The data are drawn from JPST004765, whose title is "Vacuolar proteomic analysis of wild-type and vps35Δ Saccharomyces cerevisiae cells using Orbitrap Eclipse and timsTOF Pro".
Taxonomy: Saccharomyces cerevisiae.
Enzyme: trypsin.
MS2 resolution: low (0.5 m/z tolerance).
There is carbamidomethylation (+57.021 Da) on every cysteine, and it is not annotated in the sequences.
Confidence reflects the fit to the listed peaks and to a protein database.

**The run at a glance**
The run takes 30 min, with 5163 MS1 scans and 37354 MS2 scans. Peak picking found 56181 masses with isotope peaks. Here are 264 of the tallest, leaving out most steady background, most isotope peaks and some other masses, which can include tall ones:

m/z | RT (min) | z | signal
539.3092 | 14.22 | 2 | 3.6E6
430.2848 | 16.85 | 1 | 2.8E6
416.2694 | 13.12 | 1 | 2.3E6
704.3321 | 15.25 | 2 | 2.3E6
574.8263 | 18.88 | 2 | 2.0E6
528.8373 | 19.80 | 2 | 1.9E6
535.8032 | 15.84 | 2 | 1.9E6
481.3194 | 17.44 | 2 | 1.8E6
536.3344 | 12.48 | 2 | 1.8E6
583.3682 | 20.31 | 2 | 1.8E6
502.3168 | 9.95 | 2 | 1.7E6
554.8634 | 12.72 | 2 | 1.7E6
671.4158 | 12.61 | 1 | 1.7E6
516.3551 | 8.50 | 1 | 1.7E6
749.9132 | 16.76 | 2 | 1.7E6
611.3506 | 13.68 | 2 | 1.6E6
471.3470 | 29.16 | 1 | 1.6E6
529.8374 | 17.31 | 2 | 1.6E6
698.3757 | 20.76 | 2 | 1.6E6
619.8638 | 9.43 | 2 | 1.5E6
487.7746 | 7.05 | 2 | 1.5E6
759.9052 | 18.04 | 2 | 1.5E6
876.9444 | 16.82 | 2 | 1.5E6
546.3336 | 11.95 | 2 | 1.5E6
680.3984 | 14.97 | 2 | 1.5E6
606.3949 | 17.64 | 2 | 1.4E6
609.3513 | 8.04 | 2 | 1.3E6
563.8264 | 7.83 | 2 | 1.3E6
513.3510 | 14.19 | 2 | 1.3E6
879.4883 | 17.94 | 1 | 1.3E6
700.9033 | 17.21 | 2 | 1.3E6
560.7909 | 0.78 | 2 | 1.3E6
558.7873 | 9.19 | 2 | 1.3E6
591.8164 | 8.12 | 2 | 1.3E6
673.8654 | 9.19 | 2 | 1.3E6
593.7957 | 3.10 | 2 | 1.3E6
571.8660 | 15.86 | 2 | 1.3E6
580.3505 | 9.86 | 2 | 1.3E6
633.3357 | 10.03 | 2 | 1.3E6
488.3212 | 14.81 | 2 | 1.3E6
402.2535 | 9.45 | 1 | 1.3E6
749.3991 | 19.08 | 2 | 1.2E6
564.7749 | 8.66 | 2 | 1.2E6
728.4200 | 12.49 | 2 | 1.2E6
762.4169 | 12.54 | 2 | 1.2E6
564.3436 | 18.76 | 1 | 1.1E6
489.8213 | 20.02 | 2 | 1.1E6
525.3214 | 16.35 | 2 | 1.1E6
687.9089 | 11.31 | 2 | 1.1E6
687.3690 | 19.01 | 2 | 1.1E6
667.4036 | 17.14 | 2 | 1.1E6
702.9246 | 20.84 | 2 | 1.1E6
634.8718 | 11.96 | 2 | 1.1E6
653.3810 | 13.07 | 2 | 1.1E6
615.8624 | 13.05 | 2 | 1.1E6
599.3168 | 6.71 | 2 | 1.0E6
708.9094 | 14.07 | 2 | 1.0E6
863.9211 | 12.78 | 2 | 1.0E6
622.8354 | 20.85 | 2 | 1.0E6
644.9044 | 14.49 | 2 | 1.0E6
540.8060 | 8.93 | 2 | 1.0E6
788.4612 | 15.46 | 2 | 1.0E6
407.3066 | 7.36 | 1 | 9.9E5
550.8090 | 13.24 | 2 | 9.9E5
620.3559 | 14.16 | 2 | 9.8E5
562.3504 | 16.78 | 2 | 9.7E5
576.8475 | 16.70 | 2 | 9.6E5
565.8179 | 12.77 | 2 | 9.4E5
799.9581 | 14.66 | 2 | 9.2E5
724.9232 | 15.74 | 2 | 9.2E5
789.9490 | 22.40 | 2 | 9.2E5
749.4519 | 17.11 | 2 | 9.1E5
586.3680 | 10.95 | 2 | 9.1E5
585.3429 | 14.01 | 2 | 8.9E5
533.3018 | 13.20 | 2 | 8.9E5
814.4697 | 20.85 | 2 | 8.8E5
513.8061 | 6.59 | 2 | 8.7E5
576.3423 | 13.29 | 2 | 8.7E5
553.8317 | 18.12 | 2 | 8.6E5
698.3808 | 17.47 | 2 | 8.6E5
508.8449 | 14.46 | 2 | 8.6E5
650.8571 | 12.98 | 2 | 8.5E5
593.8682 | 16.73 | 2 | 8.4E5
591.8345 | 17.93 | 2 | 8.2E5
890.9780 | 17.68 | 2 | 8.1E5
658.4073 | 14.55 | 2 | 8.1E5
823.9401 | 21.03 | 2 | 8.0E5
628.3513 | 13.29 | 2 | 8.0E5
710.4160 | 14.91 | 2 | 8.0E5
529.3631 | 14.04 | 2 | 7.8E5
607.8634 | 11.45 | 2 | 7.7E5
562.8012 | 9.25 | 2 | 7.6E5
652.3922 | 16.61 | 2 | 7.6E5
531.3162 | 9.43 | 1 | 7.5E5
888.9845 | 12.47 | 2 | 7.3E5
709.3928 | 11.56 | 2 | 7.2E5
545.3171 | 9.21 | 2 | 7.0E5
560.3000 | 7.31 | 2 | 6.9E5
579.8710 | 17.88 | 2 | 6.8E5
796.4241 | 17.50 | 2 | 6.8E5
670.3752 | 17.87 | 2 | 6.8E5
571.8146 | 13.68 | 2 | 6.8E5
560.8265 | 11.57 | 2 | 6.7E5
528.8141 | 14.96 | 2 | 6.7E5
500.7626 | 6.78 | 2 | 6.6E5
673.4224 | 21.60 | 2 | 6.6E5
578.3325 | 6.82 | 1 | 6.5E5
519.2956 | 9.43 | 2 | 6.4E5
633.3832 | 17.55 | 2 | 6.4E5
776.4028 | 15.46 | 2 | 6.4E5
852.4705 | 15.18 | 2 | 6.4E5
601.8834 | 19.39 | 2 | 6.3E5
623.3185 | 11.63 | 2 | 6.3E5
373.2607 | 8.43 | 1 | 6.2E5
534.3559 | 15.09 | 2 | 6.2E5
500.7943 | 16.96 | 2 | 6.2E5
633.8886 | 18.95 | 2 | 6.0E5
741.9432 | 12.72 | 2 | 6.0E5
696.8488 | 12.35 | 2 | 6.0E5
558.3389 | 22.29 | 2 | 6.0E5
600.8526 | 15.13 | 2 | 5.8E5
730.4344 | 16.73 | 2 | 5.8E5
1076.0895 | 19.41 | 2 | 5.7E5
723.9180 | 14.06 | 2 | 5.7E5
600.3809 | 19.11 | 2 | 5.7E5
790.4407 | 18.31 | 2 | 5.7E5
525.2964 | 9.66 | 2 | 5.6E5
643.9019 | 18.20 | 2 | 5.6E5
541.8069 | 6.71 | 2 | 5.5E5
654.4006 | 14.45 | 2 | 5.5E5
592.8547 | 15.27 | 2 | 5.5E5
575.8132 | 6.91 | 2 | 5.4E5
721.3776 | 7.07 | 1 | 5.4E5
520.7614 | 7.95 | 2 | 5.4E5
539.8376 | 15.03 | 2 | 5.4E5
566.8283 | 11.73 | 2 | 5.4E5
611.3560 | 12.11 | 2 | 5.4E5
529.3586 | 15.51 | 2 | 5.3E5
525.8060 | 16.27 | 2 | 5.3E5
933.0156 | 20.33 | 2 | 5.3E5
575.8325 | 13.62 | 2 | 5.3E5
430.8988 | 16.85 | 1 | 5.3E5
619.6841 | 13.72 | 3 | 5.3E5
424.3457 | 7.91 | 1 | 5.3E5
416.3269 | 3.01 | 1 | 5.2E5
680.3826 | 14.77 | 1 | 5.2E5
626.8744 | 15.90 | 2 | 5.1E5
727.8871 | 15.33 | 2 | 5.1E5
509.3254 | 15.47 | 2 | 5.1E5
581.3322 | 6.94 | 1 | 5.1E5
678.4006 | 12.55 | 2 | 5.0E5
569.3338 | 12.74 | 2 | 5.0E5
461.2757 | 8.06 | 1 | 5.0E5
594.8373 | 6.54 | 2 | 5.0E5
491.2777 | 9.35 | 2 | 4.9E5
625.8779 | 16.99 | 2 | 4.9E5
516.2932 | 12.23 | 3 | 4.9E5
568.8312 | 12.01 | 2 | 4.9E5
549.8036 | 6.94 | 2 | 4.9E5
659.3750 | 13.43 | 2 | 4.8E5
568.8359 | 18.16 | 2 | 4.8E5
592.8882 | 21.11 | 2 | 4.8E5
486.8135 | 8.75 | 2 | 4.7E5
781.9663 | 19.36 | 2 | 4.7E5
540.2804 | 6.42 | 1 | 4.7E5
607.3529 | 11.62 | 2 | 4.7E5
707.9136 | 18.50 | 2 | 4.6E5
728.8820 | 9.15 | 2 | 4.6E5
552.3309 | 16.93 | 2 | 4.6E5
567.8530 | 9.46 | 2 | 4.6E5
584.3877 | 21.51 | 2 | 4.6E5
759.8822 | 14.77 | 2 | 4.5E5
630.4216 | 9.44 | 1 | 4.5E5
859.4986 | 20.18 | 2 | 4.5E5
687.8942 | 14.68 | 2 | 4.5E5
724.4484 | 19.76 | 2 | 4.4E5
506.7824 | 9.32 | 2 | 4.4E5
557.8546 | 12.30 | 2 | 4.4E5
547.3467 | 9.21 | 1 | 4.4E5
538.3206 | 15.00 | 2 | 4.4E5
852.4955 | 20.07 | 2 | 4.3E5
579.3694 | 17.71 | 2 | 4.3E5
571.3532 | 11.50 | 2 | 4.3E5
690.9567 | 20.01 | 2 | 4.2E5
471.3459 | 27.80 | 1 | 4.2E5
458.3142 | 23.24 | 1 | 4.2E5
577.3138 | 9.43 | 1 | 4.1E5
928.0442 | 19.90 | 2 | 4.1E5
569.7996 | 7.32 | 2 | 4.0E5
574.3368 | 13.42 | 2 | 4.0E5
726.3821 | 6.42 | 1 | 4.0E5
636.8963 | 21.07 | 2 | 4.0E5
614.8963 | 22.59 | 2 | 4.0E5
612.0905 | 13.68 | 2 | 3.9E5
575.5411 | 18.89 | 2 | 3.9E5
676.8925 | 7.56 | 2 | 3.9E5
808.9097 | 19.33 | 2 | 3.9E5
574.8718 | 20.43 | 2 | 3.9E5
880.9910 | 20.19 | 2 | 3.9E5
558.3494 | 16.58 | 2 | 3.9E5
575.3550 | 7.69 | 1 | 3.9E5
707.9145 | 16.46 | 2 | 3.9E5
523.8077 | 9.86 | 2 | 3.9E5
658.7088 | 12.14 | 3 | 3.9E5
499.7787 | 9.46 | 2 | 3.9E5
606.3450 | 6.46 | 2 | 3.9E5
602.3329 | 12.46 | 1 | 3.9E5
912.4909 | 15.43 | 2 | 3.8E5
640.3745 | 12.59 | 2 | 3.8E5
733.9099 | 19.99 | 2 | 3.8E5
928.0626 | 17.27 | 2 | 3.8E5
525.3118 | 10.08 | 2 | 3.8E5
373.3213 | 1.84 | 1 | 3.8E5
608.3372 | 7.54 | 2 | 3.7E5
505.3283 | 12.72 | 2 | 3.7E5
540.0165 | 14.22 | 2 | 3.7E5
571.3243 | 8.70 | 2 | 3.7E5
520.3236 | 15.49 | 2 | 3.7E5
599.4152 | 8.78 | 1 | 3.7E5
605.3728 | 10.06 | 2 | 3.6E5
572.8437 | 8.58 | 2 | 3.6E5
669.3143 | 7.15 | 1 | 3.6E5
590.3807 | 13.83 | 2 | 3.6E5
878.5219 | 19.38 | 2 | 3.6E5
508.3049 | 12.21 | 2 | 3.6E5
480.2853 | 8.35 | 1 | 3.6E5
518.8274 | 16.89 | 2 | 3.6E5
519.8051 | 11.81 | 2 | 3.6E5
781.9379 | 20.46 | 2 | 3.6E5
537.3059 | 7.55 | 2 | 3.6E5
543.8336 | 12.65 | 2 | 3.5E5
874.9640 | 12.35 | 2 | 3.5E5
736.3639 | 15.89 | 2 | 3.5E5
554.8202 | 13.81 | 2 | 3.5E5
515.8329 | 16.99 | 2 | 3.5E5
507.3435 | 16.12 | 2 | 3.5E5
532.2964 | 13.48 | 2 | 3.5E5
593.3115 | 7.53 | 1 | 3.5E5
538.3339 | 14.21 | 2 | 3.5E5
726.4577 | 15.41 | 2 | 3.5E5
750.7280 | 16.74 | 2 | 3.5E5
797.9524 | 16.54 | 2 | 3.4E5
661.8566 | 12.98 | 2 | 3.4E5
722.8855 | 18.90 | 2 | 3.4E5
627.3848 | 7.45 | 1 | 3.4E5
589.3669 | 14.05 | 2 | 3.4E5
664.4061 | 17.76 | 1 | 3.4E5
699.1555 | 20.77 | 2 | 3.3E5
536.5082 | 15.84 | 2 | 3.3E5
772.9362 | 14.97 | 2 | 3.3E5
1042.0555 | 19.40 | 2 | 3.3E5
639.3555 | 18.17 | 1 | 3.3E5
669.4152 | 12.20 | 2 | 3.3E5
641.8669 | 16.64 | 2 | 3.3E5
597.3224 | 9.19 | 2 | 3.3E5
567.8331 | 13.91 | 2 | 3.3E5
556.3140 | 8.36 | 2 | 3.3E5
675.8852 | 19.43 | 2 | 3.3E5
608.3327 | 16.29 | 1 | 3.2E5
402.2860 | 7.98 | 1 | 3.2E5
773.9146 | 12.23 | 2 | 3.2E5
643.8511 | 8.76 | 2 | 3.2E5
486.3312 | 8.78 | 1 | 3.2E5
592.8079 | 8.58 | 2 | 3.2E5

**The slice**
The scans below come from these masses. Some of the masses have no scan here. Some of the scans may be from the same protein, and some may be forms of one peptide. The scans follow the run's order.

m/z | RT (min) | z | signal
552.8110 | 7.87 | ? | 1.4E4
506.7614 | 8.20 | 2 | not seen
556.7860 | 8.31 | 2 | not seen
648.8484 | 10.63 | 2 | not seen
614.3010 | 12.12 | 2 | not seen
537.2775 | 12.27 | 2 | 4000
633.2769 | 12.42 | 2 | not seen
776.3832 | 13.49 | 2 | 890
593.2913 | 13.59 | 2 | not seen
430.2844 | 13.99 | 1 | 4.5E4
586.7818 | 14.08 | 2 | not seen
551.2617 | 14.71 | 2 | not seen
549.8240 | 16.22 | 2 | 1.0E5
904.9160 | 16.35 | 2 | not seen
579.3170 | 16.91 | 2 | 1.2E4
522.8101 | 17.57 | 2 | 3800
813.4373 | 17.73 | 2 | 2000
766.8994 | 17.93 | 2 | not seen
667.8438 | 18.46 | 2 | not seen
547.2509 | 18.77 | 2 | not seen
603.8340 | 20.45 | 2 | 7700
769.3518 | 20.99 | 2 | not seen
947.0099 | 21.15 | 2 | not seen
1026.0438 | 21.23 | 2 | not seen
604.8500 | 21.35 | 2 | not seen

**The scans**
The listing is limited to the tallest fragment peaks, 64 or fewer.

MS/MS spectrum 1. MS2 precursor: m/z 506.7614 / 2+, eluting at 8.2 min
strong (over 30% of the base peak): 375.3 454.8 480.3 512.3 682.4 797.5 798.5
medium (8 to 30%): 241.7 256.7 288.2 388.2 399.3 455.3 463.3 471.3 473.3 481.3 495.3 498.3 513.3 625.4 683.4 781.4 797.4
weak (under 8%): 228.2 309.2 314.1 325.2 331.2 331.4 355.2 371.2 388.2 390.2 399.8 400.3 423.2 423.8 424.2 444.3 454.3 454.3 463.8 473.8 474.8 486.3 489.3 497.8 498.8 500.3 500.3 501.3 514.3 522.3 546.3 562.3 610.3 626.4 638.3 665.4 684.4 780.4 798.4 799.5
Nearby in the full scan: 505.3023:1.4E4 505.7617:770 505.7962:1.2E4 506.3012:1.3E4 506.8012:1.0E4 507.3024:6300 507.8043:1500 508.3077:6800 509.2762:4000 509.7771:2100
Candidate peptides:
1. SQDGLHSLR [0.99]
Labelled peaks:
* 288.2 = y2
* 375.3 = y3
* 512.3 = y4
* 256.7 = y4^2
* 625.4 = y5
* 682.4 = y6
* 797.5 = y7
* 399.3 = y7^2
* 463.3 = y8^2
* 331.2 = b3
* 388.2 = b4
* 501.3 = b5
* 638.3 = b6
* 495.3 = y4-NH3
* 665.4 = y6-NH3
* 780.4 = y7-NH3
* 314.1 = b3-NH3
* 371.2 = b4-NH3
* 473.3 = a5
* 610.3 = a6
* 513.3 = y4 iso1
* 626.4 = y5 iso1
* 683.4 = y6 iso1
* 798.4 = y7 iso1

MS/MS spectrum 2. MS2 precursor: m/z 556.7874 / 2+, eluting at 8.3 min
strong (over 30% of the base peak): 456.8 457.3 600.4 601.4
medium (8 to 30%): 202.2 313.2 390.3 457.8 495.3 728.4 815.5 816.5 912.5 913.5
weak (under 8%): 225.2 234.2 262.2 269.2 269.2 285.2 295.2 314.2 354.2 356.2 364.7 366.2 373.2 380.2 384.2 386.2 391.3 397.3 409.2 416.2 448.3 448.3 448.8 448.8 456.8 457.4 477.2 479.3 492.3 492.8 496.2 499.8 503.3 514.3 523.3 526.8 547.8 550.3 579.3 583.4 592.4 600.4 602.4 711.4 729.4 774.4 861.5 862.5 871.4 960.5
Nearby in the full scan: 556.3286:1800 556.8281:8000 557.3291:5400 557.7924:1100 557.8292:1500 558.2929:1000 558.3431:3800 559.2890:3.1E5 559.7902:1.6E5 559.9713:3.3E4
Candidate peptides:
1. EAPSQPLSQR [0.99]
Labelled peaks:
* 390.3 = y3
* 503.3 = y4
* 600.4 = y5
* 728.4 = y6
* 815.5 = y7
* 912.5 = y8
* 456.8 = y8^2
* 285.2 = y2-H2O
* 373.2 = y3-NH3
* 583.4 = y5-NH3
* 711.4 = y6-NH3
* 495.3 = b5-H2O
* 592.4 = b6-H2O
* 391.3 = y3 iso1
* 729.4 = y6 iso1
* 913.5 = y8 iso1

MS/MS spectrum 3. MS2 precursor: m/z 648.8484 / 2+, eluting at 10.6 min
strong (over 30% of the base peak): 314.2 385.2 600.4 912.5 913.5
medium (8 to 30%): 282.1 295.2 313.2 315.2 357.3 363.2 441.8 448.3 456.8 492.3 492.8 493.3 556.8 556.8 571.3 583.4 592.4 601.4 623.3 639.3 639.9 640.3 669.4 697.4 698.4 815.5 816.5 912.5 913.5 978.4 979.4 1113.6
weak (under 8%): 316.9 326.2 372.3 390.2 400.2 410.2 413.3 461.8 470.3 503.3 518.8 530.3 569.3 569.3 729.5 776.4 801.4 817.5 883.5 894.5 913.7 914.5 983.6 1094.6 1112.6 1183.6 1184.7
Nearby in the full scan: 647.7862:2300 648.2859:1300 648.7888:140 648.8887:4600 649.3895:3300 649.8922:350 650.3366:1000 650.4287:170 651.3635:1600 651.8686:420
Relative to scan 2, the neutral mass is about 184.12 Da heavier. The peaks in common include that scan's y3, y4, y5, y7, y8 and y8^2.
Candidate peptides:
1. LAEAPSQPLSQR [0.99]
Labelled peaks:
* 390.2 = y3
* 503.3 = y4
* 600.4 = y5
* 815.5 = y7
* 912.5 = y8
* 456.8 = y8^2
* 983.6 = y9
* 492.3 = y9^2
* 1112.6 = y10
* 556.8 = y10^2
* 1183.6 = y11
* 592.4 = y11^2
* 314.2 = b3
* 385.2 = b4
* 569.3 = b6
* 697.4 = b7
* 372.3 = y3-H2O
* 894.5 = y8-H2O
* 776.4 = b8-H2O
* 357.3 = a4
* 669.4 = a7
* 583.4 = y5-NH3 or y11-H2O^2
* 639.9 = p-H2O^2
* 601.4 = y5 iso1
* 698.4 = b7 iso1
* 816.5 = y7 iso1
* 913.5 = y8 iso1

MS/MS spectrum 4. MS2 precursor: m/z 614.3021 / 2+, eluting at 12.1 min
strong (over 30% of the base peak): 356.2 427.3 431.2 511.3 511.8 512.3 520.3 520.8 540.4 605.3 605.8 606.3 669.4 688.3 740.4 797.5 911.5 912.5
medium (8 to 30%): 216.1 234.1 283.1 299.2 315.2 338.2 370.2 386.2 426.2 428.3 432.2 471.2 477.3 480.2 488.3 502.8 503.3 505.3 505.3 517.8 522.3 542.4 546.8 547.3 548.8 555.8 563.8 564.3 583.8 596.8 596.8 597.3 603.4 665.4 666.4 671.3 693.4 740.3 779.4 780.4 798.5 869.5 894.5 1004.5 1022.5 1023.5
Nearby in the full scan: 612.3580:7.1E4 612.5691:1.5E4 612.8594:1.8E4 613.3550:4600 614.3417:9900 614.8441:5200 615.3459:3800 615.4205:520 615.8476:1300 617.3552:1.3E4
Candidate peptides:
1. TSQNGAEIAHSL [0.99]
Labelled peaks:
* 356.2 = y3
* 427.3 = y4
* 540.4 = y5
* 669.4 = y6
* 740.4 = y7
* 797.5 = y8
* 911.5 = y9
* 520.3 = y10^2
* 563.8 = y11^2
* 431.2 = b4
* 488.3 = b5
* 688.3 = b7
* 338.2 = y3-H2O
* 522.3 = y5-H2O
* 779.4 = y8-H2O
* 894.5 = y9-NH3
* 1022.5 = y10-NH3
* 299.2 = b3-H2O
* 471.2 = b5-NH3
* 671.3 = b7-NH3
* 605.3 = p-H2O^2
* 428.3 = y4 iso1
* 432.2 = b4 iso1
* 798.5 = y8 iso1
* 912.5 = y9 iso1
* 1023.5 = y10-NH3 iso1

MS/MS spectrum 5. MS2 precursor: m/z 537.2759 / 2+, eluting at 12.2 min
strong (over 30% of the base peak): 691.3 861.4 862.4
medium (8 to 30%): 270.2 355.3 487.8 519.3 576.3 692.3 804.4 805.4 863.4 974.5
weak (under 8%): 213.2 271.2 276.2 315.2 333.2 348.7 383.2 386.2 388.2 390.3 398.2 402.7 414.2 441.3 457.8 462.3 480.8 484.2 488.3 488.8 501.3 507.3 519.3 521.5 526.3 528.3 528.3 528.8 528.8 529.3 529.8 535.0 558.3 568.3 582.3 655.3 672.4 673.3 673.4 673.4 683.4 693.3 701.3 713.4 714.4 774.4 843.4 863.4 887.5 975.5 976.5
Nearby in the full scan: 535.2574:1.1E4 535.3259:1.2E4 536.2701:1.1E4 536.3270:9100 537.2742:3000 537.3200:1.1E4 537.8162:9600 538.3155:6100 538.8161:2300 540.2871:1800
Candidate peptides:
1. VLGIDGGEGKE [0.99]
Labelled peaks:
* 276.2 = y2
* 333.2 = y3
* 462.3 = y4
* 519.3 = y5
* 576.3 = y6
* 691.3 = y7
* 804.4 = y8
* 861.4 = y9
* 974.5 = y10
* 487.8 = y10^2
* 213.2 = b2
* 270.2 = b3
* 383.2 = b4
* 315.2 = y3-H2O
* 501.3 = y5-H2O
* 558.3 = y6-H2O
* 673.3 = y7-H2O
* 843.4 = y9-H2O
* 355.3 = a4
* 713.4 = a8
* 692.3 = y7 iso1
* 805.4 = y8 iso1
* 862.4 = y9 iso1
* 975.5 = y10 iso1

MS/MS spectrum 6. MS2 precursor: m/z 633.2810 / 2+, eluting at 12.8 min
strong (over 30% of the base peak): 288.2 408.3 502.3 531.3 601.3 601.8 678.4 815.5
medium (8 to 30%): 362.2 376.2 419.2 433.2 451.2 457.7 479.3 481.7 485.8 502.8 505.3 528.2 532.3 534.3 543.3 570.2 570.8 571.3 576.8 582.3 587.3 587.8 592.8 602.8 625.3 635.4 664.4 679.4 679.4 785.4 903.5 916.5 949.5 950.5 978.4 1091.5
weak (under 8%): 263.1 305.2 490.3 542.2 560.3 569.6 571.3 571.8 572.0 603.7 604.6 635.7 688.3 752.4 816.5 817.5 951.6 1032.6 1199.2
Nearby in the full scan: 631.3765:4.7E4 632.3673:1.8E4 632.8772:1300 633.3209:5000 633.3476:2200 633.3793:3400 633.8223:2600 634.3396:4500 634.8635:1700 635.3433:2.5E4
Candidate peptides: unidentified

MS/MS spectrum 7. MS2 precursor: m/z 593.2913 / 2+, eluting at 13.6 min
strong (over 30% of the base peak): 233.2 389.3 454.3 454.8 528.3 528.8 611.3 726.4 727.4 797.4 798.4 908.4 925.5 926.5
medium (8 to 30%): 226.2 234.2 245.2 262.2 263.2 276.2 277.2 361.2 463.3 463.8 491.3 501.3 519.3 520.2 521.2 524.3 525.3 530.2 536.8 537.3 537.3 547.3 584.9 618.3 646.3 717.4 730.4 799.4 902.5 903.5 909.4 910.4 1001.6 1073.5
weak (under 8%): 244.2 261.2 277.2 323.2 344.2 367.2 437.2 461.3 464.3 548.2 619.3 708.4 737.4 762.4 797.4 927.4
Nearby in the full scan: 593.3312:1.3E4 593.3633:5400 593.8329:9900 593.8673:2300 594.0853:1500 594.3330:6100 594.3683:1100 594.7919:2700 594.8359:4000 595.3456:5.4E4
Candidate peptides:
1. LFQADSYVDK [0.99]
Labelled peaks:
* 262.2 = y2
* 524.3 = y4
* 611.3 = y5
* 726.4 = y6
* 797.4 = y7
* 925.5 = y8
* 463.3 = y8^2
* 536.8 = y9^2
* 261.2 = b2
* 389.3 = b3
* 245.2 = y2-NH3
* 344.2 = y3-NH3
* 708.4 = y6-H2O
* 908.4 = y8-NH3
* 233.2 = a2
* 361.2 = y3 or a3
* 525.3 = y4 iso1
* 727.4 = y6 iso1
* 798.4 = y7 iso1
* 909.4 = y8-NH3 iso1
* 926.5 = y8 iso1

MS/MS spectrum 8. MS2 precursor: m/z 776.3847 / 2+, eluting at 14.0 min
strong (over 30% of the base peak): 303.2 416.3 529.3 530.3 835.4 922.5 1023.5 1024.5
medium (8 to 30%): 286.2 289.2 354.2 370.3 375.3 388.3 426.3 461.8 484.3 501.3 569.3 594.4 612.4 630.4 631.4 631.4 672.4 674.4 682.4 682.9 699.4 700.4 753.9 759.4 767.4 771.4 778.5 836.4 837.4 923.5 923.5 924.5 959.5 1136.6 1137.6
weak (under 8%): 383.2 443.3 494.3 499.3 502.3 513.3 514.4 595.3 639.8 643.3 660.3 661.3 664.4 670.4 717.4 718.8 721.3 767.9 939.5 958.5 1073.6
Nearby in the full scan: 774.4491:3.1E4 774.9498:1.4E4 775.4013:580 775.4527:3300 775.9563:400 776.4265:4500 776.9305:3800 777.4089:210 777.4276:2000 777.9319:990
Candidate peptides:
1. STNLITSPEM[Oxidation]SSLR [0.99]
Labelled peaks:
* 375.3 = y3
* 835.4 = y7
* 922.5 = y8
* 461.8 = y8^2
* 1023.5 = y9
* 1136.6 = y10
* 682.4 = y12^2
* 303.2 = b3
* 416.3 = b4
* 529.3 = b5
* 630.4 = b6
* 717.4 = b7
* 721.3 = y6-NH3
* 286.2 = b3-NH3
* 612.4 = b6-H2O
* 699.4 = b7-H2O
* 1073.6 = b10-NH3
* 388.3 = a4
* 501.3 = a5
* 767.4 = p-H2O^2
* 530.3 = b5 iso1
* 836.4 = y7 iso1
* 923.5 = y8 iso1
* 1024.5 = y9 iso1

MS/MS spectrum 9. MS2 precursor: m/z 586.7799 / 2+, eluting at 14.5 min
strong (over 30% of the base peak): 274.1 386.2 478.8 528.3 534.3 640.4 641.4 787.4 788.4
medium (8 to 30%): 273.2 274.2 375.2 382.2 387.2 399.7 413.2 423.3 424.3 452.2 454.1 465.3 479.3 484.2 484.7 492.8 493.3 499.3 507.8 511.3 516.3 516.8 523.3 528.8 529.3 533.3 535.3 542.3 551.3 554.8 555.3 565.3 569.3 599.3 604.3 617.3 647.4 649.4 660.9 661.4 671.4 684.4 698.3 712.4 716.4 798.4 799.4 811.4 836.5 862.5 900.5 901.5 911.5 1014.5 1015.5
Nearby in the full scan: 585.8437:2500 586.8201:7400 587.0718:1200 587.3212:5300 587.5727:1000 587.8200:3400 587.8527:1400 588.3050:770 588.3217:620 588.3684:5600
Candidate peptides:
1. SANLM[Oxidation]AGHWVA [0.99]
Labelled peaks:
* 375.2 = y3
* 569.3 = y5
* 640.4 = y6
* 787.4 = y7
* 900.5 = y8
* 1014.5 = y9
* 507.8 = y9^2
* 273.2 = b3
* 386.2 = b4
* 533.3 = b5
* 604.3 = b6
* 661.4 = b7
* 798.4 = b8
* 516.3 = b5-NH3
* 387.2 = b4 iso1
* 788.4 = y7 iso1
* 799.4 = b8 iso1
* 901.5 = y8 iso1
* 1015.5 = y9 iso1

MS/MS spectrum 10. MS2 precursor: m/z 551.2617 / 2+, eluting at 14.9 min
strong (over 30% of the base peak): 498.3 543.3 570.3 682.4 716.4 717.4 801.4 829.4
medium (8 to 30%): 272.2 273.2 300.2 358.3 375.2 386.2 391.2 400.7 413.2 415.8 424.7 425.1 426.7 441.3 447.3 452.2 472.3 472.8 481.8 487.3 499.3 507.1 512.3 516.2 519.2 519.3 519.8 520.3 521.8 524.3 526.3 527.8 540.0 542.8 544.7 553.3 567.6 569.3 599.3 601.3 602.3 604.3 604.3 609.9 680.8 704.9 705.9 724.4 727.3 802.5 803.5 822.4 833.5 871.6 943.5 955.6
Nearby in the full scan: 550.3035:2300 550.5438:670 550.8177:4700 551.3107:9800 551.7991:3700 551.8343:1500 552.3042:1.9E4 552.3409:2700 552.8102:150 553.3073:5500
Against scan 9, the neutral mass is about 71.04 Da lighter. Shared peaks include scan 9's b3, b4 and b6. Moved by the same mass: scan 9's y5 to 498.3 (y4 here), y6 to 569.3 (y5 here), y7 to 716.4 (y6 here), y8 to 829.4 (y7 here), y9 to 943.5 (y8 here).
Candidate peptides:
1. SANLM[Oxidation]AGHWV [0.99]
Labelled peaks:
* 441.3 = y3
* 498.3 = y4
* 569.3 = y5
* 716.4 = y6
* 829.4 = y7
* 943.5 = y8
* 472.3 = y8^2
* 273.2 = b3
* 386.2 = b4
* 604.3 = b6
* 516.2 = b5-NH3
* 358.3 = a4
* 717.4 = y6 iso1

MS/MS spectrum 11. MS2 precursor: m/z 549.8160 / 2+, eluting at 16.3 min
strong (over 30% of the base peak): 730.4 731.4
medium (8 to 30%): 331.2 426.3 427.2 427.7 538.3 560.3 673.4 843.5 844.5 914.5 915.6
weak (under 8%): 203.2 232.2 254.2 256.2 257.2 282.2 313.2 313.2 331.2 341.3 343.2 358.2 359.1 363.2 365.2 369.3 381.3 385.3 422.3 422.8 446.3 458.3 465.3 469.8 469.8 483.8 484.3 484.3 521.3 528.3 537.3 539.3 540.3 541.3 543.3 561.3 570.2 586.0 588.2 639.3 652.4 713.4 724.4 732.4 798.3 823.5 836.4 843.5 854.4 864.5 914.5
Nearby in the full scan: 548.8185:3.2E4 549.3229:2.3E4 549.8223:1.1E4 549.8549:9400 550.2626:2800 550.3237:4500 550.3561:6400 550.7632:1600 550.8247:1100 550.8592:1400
Candidate peptides:
1. AIALGINDVGR [0.99]
Labelled peaks:
* 232.2 = y2
* 331.2 = y3
* 446.3 = y4
* 560.3 = y5
* 673.4 = y6
* 730.4 = y7
* 843.5 = y8
* 914.5 = y9
* 256.2 = b3
* 369.3 = b4
* 426.3 = b5
* 313.2 = y3-H2O
* 543.3 = y5-NH3
* 713.4 = y7-NH3
* 521.3 = b6-H2O
* 341.3 = a4
* 561.3 = y5 iso1
* 731.4 = y7 iso1
* 915.6 = y9 iso1

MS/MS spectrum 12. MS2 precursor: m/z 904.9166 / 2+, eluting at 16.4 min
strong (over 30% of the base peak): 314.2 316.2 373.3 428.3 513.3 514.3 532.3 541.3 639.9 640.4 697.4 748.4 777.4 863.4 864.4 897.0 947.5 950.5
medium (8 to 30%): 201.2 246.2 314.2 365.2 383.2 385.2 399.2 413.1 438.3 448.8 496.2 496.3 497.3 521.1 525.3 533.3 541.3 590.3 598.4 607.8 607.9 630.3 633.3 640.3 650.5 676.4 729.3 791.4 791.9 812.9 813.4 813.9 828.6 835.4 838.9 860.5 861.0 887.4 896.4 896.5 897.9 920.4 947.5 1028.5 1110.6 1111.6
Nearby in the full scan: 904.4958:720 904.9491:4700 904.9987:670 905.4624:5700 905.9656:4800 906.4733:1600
Candidate peptides:
1. AIENIGDFNSDSYHQV [0.90]
Labelled peaks:
* 246.2 = y2
* 383.2 = y3
* 633.3 = y5
* 748.4 = y6
* 835.4 = y7
* 812.9 = y14^2
* 314.2 = b3
* 428.3 = b4
* 541.3 = b5
* 598.4 = b6
* 860.5 = b8
* 365.2 = y3-H2O
* 513.3 = a5

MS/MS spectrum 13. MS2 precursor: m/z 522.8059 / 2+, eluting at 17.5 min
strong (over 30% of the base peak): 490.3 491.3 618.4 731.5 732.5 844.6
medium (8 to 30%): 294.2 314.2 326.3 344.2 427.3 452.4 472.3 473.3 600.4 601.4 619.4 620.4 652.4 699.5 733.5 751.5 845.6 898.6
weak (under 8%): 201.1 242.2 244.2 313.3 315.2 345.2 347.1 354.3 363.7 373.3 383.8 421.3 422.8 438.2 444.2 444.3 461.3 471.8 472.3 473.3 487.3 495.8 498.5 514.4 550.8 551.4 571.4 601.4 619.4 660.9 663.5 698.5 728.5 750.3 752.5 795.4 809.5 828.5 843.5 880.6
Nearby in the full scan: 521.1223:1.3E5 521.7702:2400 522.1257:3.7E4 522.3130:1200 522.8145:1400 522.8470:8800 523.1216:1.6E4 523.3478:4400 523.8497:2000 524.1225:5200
Candidate peptides:
1. AEILKPVFQ [0.99]
Labelled peaks:
* 294.2 = y2
* 490.3 = y4
* 618.4 = y5
* 731.5 = y6
* 844.6 = y7
* 422.8 = y7^2
* 487.3 = y8^2
* 201.1 = b2
* 314.2 = b3
* 427.3 = b4
* 652.4 = b6
* 751.5 = b7
* 898.6 = b8
* 472.3 = y4-H2O
* 600.4 = y5-H2O
* 880.6 = b8-H2O
* 491.3 = y4 iso1
* 619.4 = y5 iso1
* 732.5 = y6 iso1
* 752.5 = b7 iso1
* 845.6 = y7 iso1

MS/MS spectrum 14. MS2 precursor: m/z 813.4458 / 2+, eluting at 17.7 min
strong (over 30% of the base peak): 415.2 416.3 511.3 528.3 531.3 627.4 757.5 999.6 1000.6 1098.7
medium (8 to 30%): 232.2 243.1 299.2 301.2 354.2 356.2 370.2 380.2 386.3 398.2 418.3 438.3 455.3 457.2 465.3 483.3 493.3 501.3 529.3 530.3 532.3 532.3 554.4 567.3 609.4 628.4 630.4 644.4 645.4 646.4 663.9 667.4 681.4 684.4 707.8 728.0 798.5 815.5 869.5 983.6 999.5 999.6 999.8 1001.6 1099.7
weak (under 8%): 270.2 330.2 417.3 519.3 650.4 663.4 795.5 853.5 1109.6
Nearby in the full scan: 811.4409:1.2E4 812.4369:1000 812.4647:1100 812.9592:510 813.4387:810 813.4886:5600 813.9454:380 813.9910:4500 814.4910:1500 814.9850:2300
Candidate peptides:
1. ATGANIVGNALIDPTAK [0.99]
Labelled peaks:
* 416.3 = y4
* 531.3 = y5
* 644.4 = y6
* 757.5 = y7
* 999.6 = y10
* 1098.7 = y11
* 663.4 = y13^2
* 301.2 = b4
* 415.2 = b5
* 528.3 = b6
* 627.4 = b7
* 684.4 = b8
* 798.5 = b9
* 869.5 = b10
* 398.2 = b5-NH3
* 511.3 = b6-NH3
* 609.4 = b7-H2O
* 667.4 = b8-NH3
* 417.3 = y4 iso1
* 529.3 = b6 iso1
* 532.3 = y5 iso1
* 628.4 = b7 iso1
* 1099.7 = y11 iso1

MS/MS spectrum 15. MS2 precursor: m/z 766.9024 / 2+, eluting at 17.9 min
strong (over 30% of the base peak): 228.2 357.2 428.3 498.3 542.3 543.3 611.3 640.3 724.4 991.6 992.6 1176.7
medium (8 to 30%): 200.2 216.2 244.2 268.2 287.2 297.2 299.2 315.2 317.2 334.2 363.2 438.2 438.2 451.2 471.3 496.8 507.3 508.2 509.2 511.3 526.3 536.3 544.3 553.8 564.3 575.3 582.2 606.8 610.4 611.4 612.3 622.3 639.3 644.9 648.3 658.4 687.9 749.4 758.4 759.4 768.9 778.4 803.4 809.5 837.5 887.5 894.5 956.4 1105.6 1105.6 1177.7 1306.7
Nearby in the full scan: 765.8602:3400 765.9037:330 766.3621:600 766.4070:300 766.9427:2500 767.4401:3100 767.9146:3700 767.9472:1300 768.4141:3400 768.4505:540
Candidate peptides:
1. NLEANPGLLTEYAK [0.99]
Labelled peaks:
* 611.3 = y5
* 724.4 = y6
* 837.5 = y7
* 894.5 = y8
* 991.6 = y9
* 1105.6 = y10
* 1176.7 = y11
* 228.2 = b2
* 357.2 = b3
* 428.3 = b4
* 542.3 = b5
* 639.3 = b6
* 809.5 = b8
* 363.2 = y3-H2O
* 622.3 = b6-NH3
* 200.2 = a2 or y2-H2O
* 543.3 = b5 iso1
* 992.6 = y9 iso1
* 1177.7 = y11 iso1

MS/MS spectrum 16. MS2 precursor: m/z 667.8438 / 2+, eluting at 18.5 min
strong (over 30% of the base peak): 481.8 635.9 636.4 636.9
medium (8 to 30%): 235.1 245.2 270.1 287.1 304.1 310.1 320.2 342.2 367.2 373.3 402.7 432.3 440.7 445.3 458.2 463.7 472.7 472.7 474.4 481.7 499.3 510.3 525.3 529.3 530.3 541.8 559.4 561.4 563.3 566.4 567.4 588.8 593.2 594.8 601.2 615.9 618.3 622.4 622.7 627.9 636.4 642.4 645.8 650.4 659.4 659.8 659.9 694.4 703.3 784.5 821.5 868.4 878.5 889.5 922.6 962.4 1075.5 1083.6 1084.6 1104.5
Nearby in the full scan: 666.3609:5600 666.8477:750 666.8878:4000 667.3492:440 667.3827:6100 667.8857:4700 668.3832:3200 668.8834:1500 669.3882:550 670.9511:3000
Candidate peptides:
1. HNDSM[Oxidation]FLTLLK [0.90]
Labelled peaks:
* 373.3 = y3
* 474.4 = y4
* 1083.6 = y9
* 367.2 = b3
* 601.2 = b5
* 962.4 = b8
* 481.8 = b8^2
* 1075.5 = b9
* 235.1 = b2-NH3

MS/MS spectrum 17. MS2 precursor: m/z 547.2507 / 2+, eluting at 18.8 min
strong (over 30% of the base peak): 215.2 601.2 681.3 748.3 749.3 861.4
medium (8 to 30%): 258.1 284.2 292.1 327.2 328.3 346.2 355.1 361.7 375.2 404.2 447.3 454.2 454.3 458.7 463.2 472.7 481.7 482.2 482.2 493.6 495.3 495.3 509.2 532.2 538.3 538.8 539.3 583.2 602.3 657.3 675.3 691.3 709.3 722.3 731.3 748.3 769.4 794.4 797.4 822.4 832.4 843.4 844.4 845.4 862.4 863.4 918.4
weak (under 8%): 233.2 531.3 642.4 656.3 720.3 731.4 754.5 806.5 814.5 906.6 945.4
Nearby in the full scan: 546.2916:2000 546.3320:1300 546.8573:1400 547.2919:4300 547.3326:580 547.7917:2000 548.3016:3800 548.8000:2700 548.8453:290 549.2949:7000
Candidate peptides:
1. HNDSM[Oxidation]FLTL [0.99]
Labelled peaks:
* 233.2 = y2
* 346.2 = y3
* 454.3 = b4
* 601.2 = b5
* 748.3 = b6
* 861.4 = b7
* 215.2 = y2-H2O
* 583.2 = b5-H2O
* 731.3 = b6-NH3
* 843.4 = b7-H2O
* 844.4 = b7-NH3
* 945.4 = b8-NH3
* 720.3 = a6
* 538.3 = p-H2O^2
* 602.3 = b5 iso1
* 862.4 = b7 iso1

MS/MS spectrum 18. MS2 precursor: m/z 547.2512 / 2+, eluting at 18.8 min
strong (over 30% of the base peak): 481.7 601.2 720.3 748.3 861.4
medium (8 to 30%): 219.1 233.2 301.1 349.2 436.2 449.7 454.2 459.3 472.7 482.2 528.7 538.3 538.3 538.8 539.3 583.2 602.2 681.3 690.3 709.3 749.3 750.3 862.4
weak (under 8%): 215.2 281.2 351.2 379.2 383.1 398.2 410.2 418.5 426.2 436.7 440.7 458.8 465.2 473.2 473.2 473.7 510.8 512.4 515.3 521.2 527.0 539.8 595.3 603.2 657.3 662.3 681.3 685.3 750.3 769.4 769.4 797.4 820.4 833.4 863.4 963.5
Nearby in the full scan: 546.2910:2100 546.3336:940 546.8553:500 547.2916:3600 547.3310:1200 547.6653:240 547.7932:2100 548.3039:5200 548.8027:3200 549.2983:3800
The same precursor as scan 17 and at about the same time. Shared peaks include scan 17's b4, b5, b6, b7 and y2.
Candidate peptides:
1. HNDSM[Oxidation]FLTL [0.98]
Labelled peaks:
* 233.2 = y2
* 454.2 = b4
* 601.2 = b5
* 301.1 = b5^2
* 748.3 = b6
* 861.4 = b7
* 481.7 = b8^2
* 215.2 = y2-H2O
* 709.3 = y6-H2O
* 349.2 = b3-H2O
* 436.2 = b4-H2O
* 583.2 = b5-H2O
* 426.2 = a4
* 720.3 = a6
* 833.4 = a7
* 538.3 = p-H2O^2
* 602.2 = b5 iso1
* 749.3 = b6 iso1
* 862.4 = b7 iso1

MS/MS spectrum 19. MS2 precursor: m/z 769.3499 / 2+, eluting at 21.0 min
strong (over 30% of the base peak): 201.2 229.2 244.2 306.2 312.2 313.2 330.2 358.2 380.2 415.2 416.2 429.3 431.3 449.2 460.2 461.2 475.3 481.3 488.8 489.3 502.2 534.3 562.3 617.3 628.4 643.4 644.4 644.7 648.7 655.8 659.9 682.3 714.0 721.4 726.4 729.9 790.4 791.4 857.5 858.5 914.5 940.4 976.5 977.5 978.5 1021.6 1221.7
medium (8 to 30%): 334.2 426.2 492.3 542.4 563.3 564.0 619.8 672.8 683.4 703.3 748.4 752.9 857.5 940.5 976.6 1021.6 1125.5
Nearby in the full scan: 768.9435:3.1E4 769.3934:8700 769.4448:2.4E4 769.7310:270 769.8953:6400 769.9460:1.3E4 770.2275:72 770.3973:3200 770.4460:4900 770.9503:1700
Candidate peptides:
1. DLEGFWM[Oxidation]DVGQPK [0.99]
Labelled peaks:
* 244.2 = y2
* 429.3 = y4
* 643.4 = y6
* 790.4 = y7
* 976.5 = y8
* 488.8 = y8^2
* 229.2 = b2
* 358.2 = b3
* 415.2 = b4
* 562.3 = b5
* 748.4 = b6
* 201.2 = a2
* 330.2 = a3
* 563.3 = b5 iso1

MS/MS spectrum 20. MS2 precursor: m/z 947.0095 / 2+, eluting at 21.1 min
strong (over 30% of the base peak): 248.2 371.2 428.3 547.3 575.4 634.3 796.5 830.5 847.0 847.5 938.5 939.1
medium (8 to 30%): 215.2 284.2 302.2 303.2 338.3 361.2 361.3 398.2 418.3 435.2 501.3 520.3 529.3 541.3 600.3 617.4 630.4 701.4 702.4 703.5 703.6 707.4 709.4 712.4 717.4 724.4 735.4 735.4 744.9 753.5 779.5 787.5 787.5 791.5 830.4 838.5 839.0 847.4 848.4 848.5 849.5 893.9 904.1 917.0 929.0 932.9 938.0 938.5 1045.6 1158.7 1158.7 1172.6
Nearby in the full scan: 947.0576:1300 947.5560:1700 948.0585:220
Candidate peptides:
1. SITSGTSTINDLQTLITK [0.99]
Labelled peaks:
* 248.2 = y2
* 361.3 = y3
* 575.4 = y5
* 703.5 = y6
* 1045.6 = y9
* 1158.7 = y10
* 630.4 = y11^2
* 724.4 = y13^2
* 796.5 = y15^2
* 847.0 = y16^2
* 302.2 = b3
* 547.3 = b6
* 634.3 = b7
* 735.4 = b8
* 284.2 = b3-H2O
* 371.2 = b4-H2O
* 428.3 = b5-H2O
* 529.3 = b6-H2O
* 717.4 = b8-H2O
* 830.5 = b9-H2O
* 1172.6 = b12-H2O
* 418.3 = a5
* 707.4 = a8
* 938.0 = p-H2O^2

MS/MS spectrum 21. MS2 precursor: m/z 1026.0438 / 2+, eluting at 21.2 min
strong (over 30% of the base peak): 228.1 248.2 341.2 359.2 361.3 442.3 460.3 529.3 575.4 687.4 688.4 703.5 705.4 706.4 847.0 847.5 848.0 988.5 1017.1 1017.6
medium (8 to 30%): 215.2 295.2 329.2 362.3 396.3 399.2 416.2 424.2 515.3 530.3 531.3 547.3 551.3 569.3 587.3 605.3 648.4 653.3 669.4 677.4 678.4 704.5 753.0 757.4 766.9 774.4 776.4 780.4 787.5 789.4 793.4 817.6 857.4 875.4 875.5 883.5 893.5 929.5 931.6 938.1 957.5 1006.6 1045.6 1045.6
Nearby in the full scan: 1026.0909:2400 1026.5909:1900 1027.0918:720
Against scan 20, the neutral mass is about 158.07 Da heavier. Recurring here: scan 20's y2, y3, y5, y6, y9 and y16^2. Shifted by that mass: that scan's b3 to 460.3 (b5 here), b6 to 705.4 (b8 here), b8 to 893.5 (b10 here).
Candidate peptides:
1. ASSITSGTSTINDLQTLITK [0.99]
Labelled peaks:
* 248.2 = y2
* 361.3 = y3
* 575.4 = y5
* 703.5 = y6
* 931.6 = y8
* 1045.6 = y9
* 753.0 = y14^2
* 847.0 = y16^2
* 359.2 = b4
* 460.3 = b5
* 547.3 = b6
* 705.4 = b8
* 893.5 = b10
* 1006.6 = b11
* 228.1 = b3-H2O
* 341.2 = b4-H2O
* 442.3 = b5-H2O
* 529.3 = b6-H2O
* 687.4 = b8-H2O
* 774.4 = b9-H2O
* 875.4 = b10-H2O
* 988.5 = b11-H2O
* 677.4 = a8
* 1017.1 = p-H2O^2
* 530.3 = b6-H2O iso1
* 706.4 = b8 iso1

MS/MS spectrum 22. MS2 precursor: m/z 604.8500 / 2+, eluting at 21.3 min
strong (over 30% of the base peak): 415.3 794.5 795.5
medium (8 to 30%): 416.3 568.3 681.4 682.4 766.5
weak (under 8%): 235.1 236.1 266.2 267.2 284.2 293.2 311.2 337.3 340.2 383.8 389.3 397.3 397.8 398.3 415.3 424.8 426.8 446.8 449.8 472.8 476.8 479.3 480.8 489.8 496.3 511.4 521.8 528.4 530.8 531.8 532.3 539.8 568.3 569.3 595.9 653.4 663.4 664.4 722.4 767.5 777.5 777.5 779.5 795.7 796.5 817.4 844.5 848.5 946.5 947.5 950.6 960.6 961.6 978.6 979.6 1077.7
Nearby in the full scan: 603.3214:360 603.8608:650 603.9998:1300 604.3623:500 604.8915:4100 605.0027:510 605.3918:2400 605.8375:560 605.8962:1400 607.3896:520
Candidate peptides:
1. QRPADLIPSVL [0.99]
Labelled peaks:
* 415.3 = y4
* 568.3 = b5
* 681.4 = b6
* 794.5 = b7
* 397.8 = b7^2
* 978.6 = b9
* 960.6 = b9-H2O
* 766.5 = a7
* 416.3 = y4 iso1
* 569.3 = b5 iso1
* 682.4 = b6 iso1
* 795.5 = b7 iso1
* 979.6 = b9 iso1

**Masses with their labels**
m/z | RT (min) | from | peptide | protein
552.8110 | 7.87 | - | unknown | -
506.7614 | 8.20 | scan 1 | SQDGLHSLR | CWH41
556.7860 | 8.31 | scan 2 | EAPSQPLSQR | VTI1
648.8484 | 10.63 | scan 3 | LAEAPSQPLSQR | VTI1
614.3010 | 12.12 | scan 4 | TSQNGAEIAHSL | IVY1
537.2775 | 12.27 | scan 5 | VLGIDGGEGKE | ADH1
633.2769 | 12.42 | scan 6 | unknown | -
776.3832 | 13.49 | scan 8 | STNLITSPEM[Oxidation]SSLR | VAC14
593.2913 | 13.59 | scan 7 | LFQADSYVDK | VTI1
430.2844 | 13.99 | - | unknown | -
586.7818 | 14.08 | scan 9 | SANLM[Oxidation]AGHWVA | ADH1
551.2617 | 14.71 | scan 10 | SANLM[Oxidation]AGHWV | ADH1
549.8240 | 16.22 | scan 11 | AIALGINDVGR | VAC14
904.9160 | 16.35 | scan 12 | AIENIGDFNSDSYHQV | CWH41
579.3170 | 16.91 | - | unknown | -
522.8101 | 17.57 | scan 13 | AEILKPVFQ | GRX2
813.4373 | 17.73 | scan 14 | ATGANIVGNALIDPTAK | PSA1
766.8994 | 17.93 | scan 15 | NLEANPGLLTEYAK | CWH41
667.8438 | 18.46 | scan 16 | HNDSM[Oxidation]FLTLLK | VAC14
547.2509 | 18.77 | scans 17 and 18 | HNDSM[Oxidation]FLTL | VAC14
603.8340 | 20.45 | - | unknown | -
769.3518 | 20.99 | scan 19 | DLEGFWM[Oxidation]DVGQPK | PSA1
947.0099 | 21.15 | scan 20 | SITSGTSTINDLQTLITK | IVY1
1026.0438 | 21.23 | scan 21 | ASSITSGTSTINDLQTLITK | IVY1
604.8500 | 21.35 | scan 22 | QRPADLIPSVL | CWH41

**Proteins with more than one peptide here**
- Scans 1, 12, 15 and 22: 4 peptides of Mannosyl-oligosaccharide glucosidase (CWH41, P53008). These scans cover residues 79-87, 264-274, 501-516 and 529-542 of its 833 residues.
- Scans 2, 3 and 7: 3 peptides of t-SNARE VTI1 (VTI1, Q04338). These scans cover residues 23-34 and 169-178 of its 217 residues.
- Scans 4, 20 and 21: 3 peptides of Protein IVY1 (IVY1, Q04934). These scans cover residues 83-102 and 129-140 of its 453 residues.
- Scans 5, 9 and 10: 3 peptides of Alcohol dehydrogenase 1 (ADH1, P00330). These scans cover residues 165-175 and 198-208 of its 348 residues.
- Scans 8, 11, 16, 17 and 18: 4 peptides of Vacuole morphology and inheritance protein 14 (VAC14, Q06708). These scans cover residues 72-82, 518-528 and 620-633 of its 880 residues.
- Scans 14 and 19: 2 peptides of Mannose-1-phosphate guanyltransferase (PSA1, P41940). These scans cover residues 212-224 and 246-262 of its 361 residues.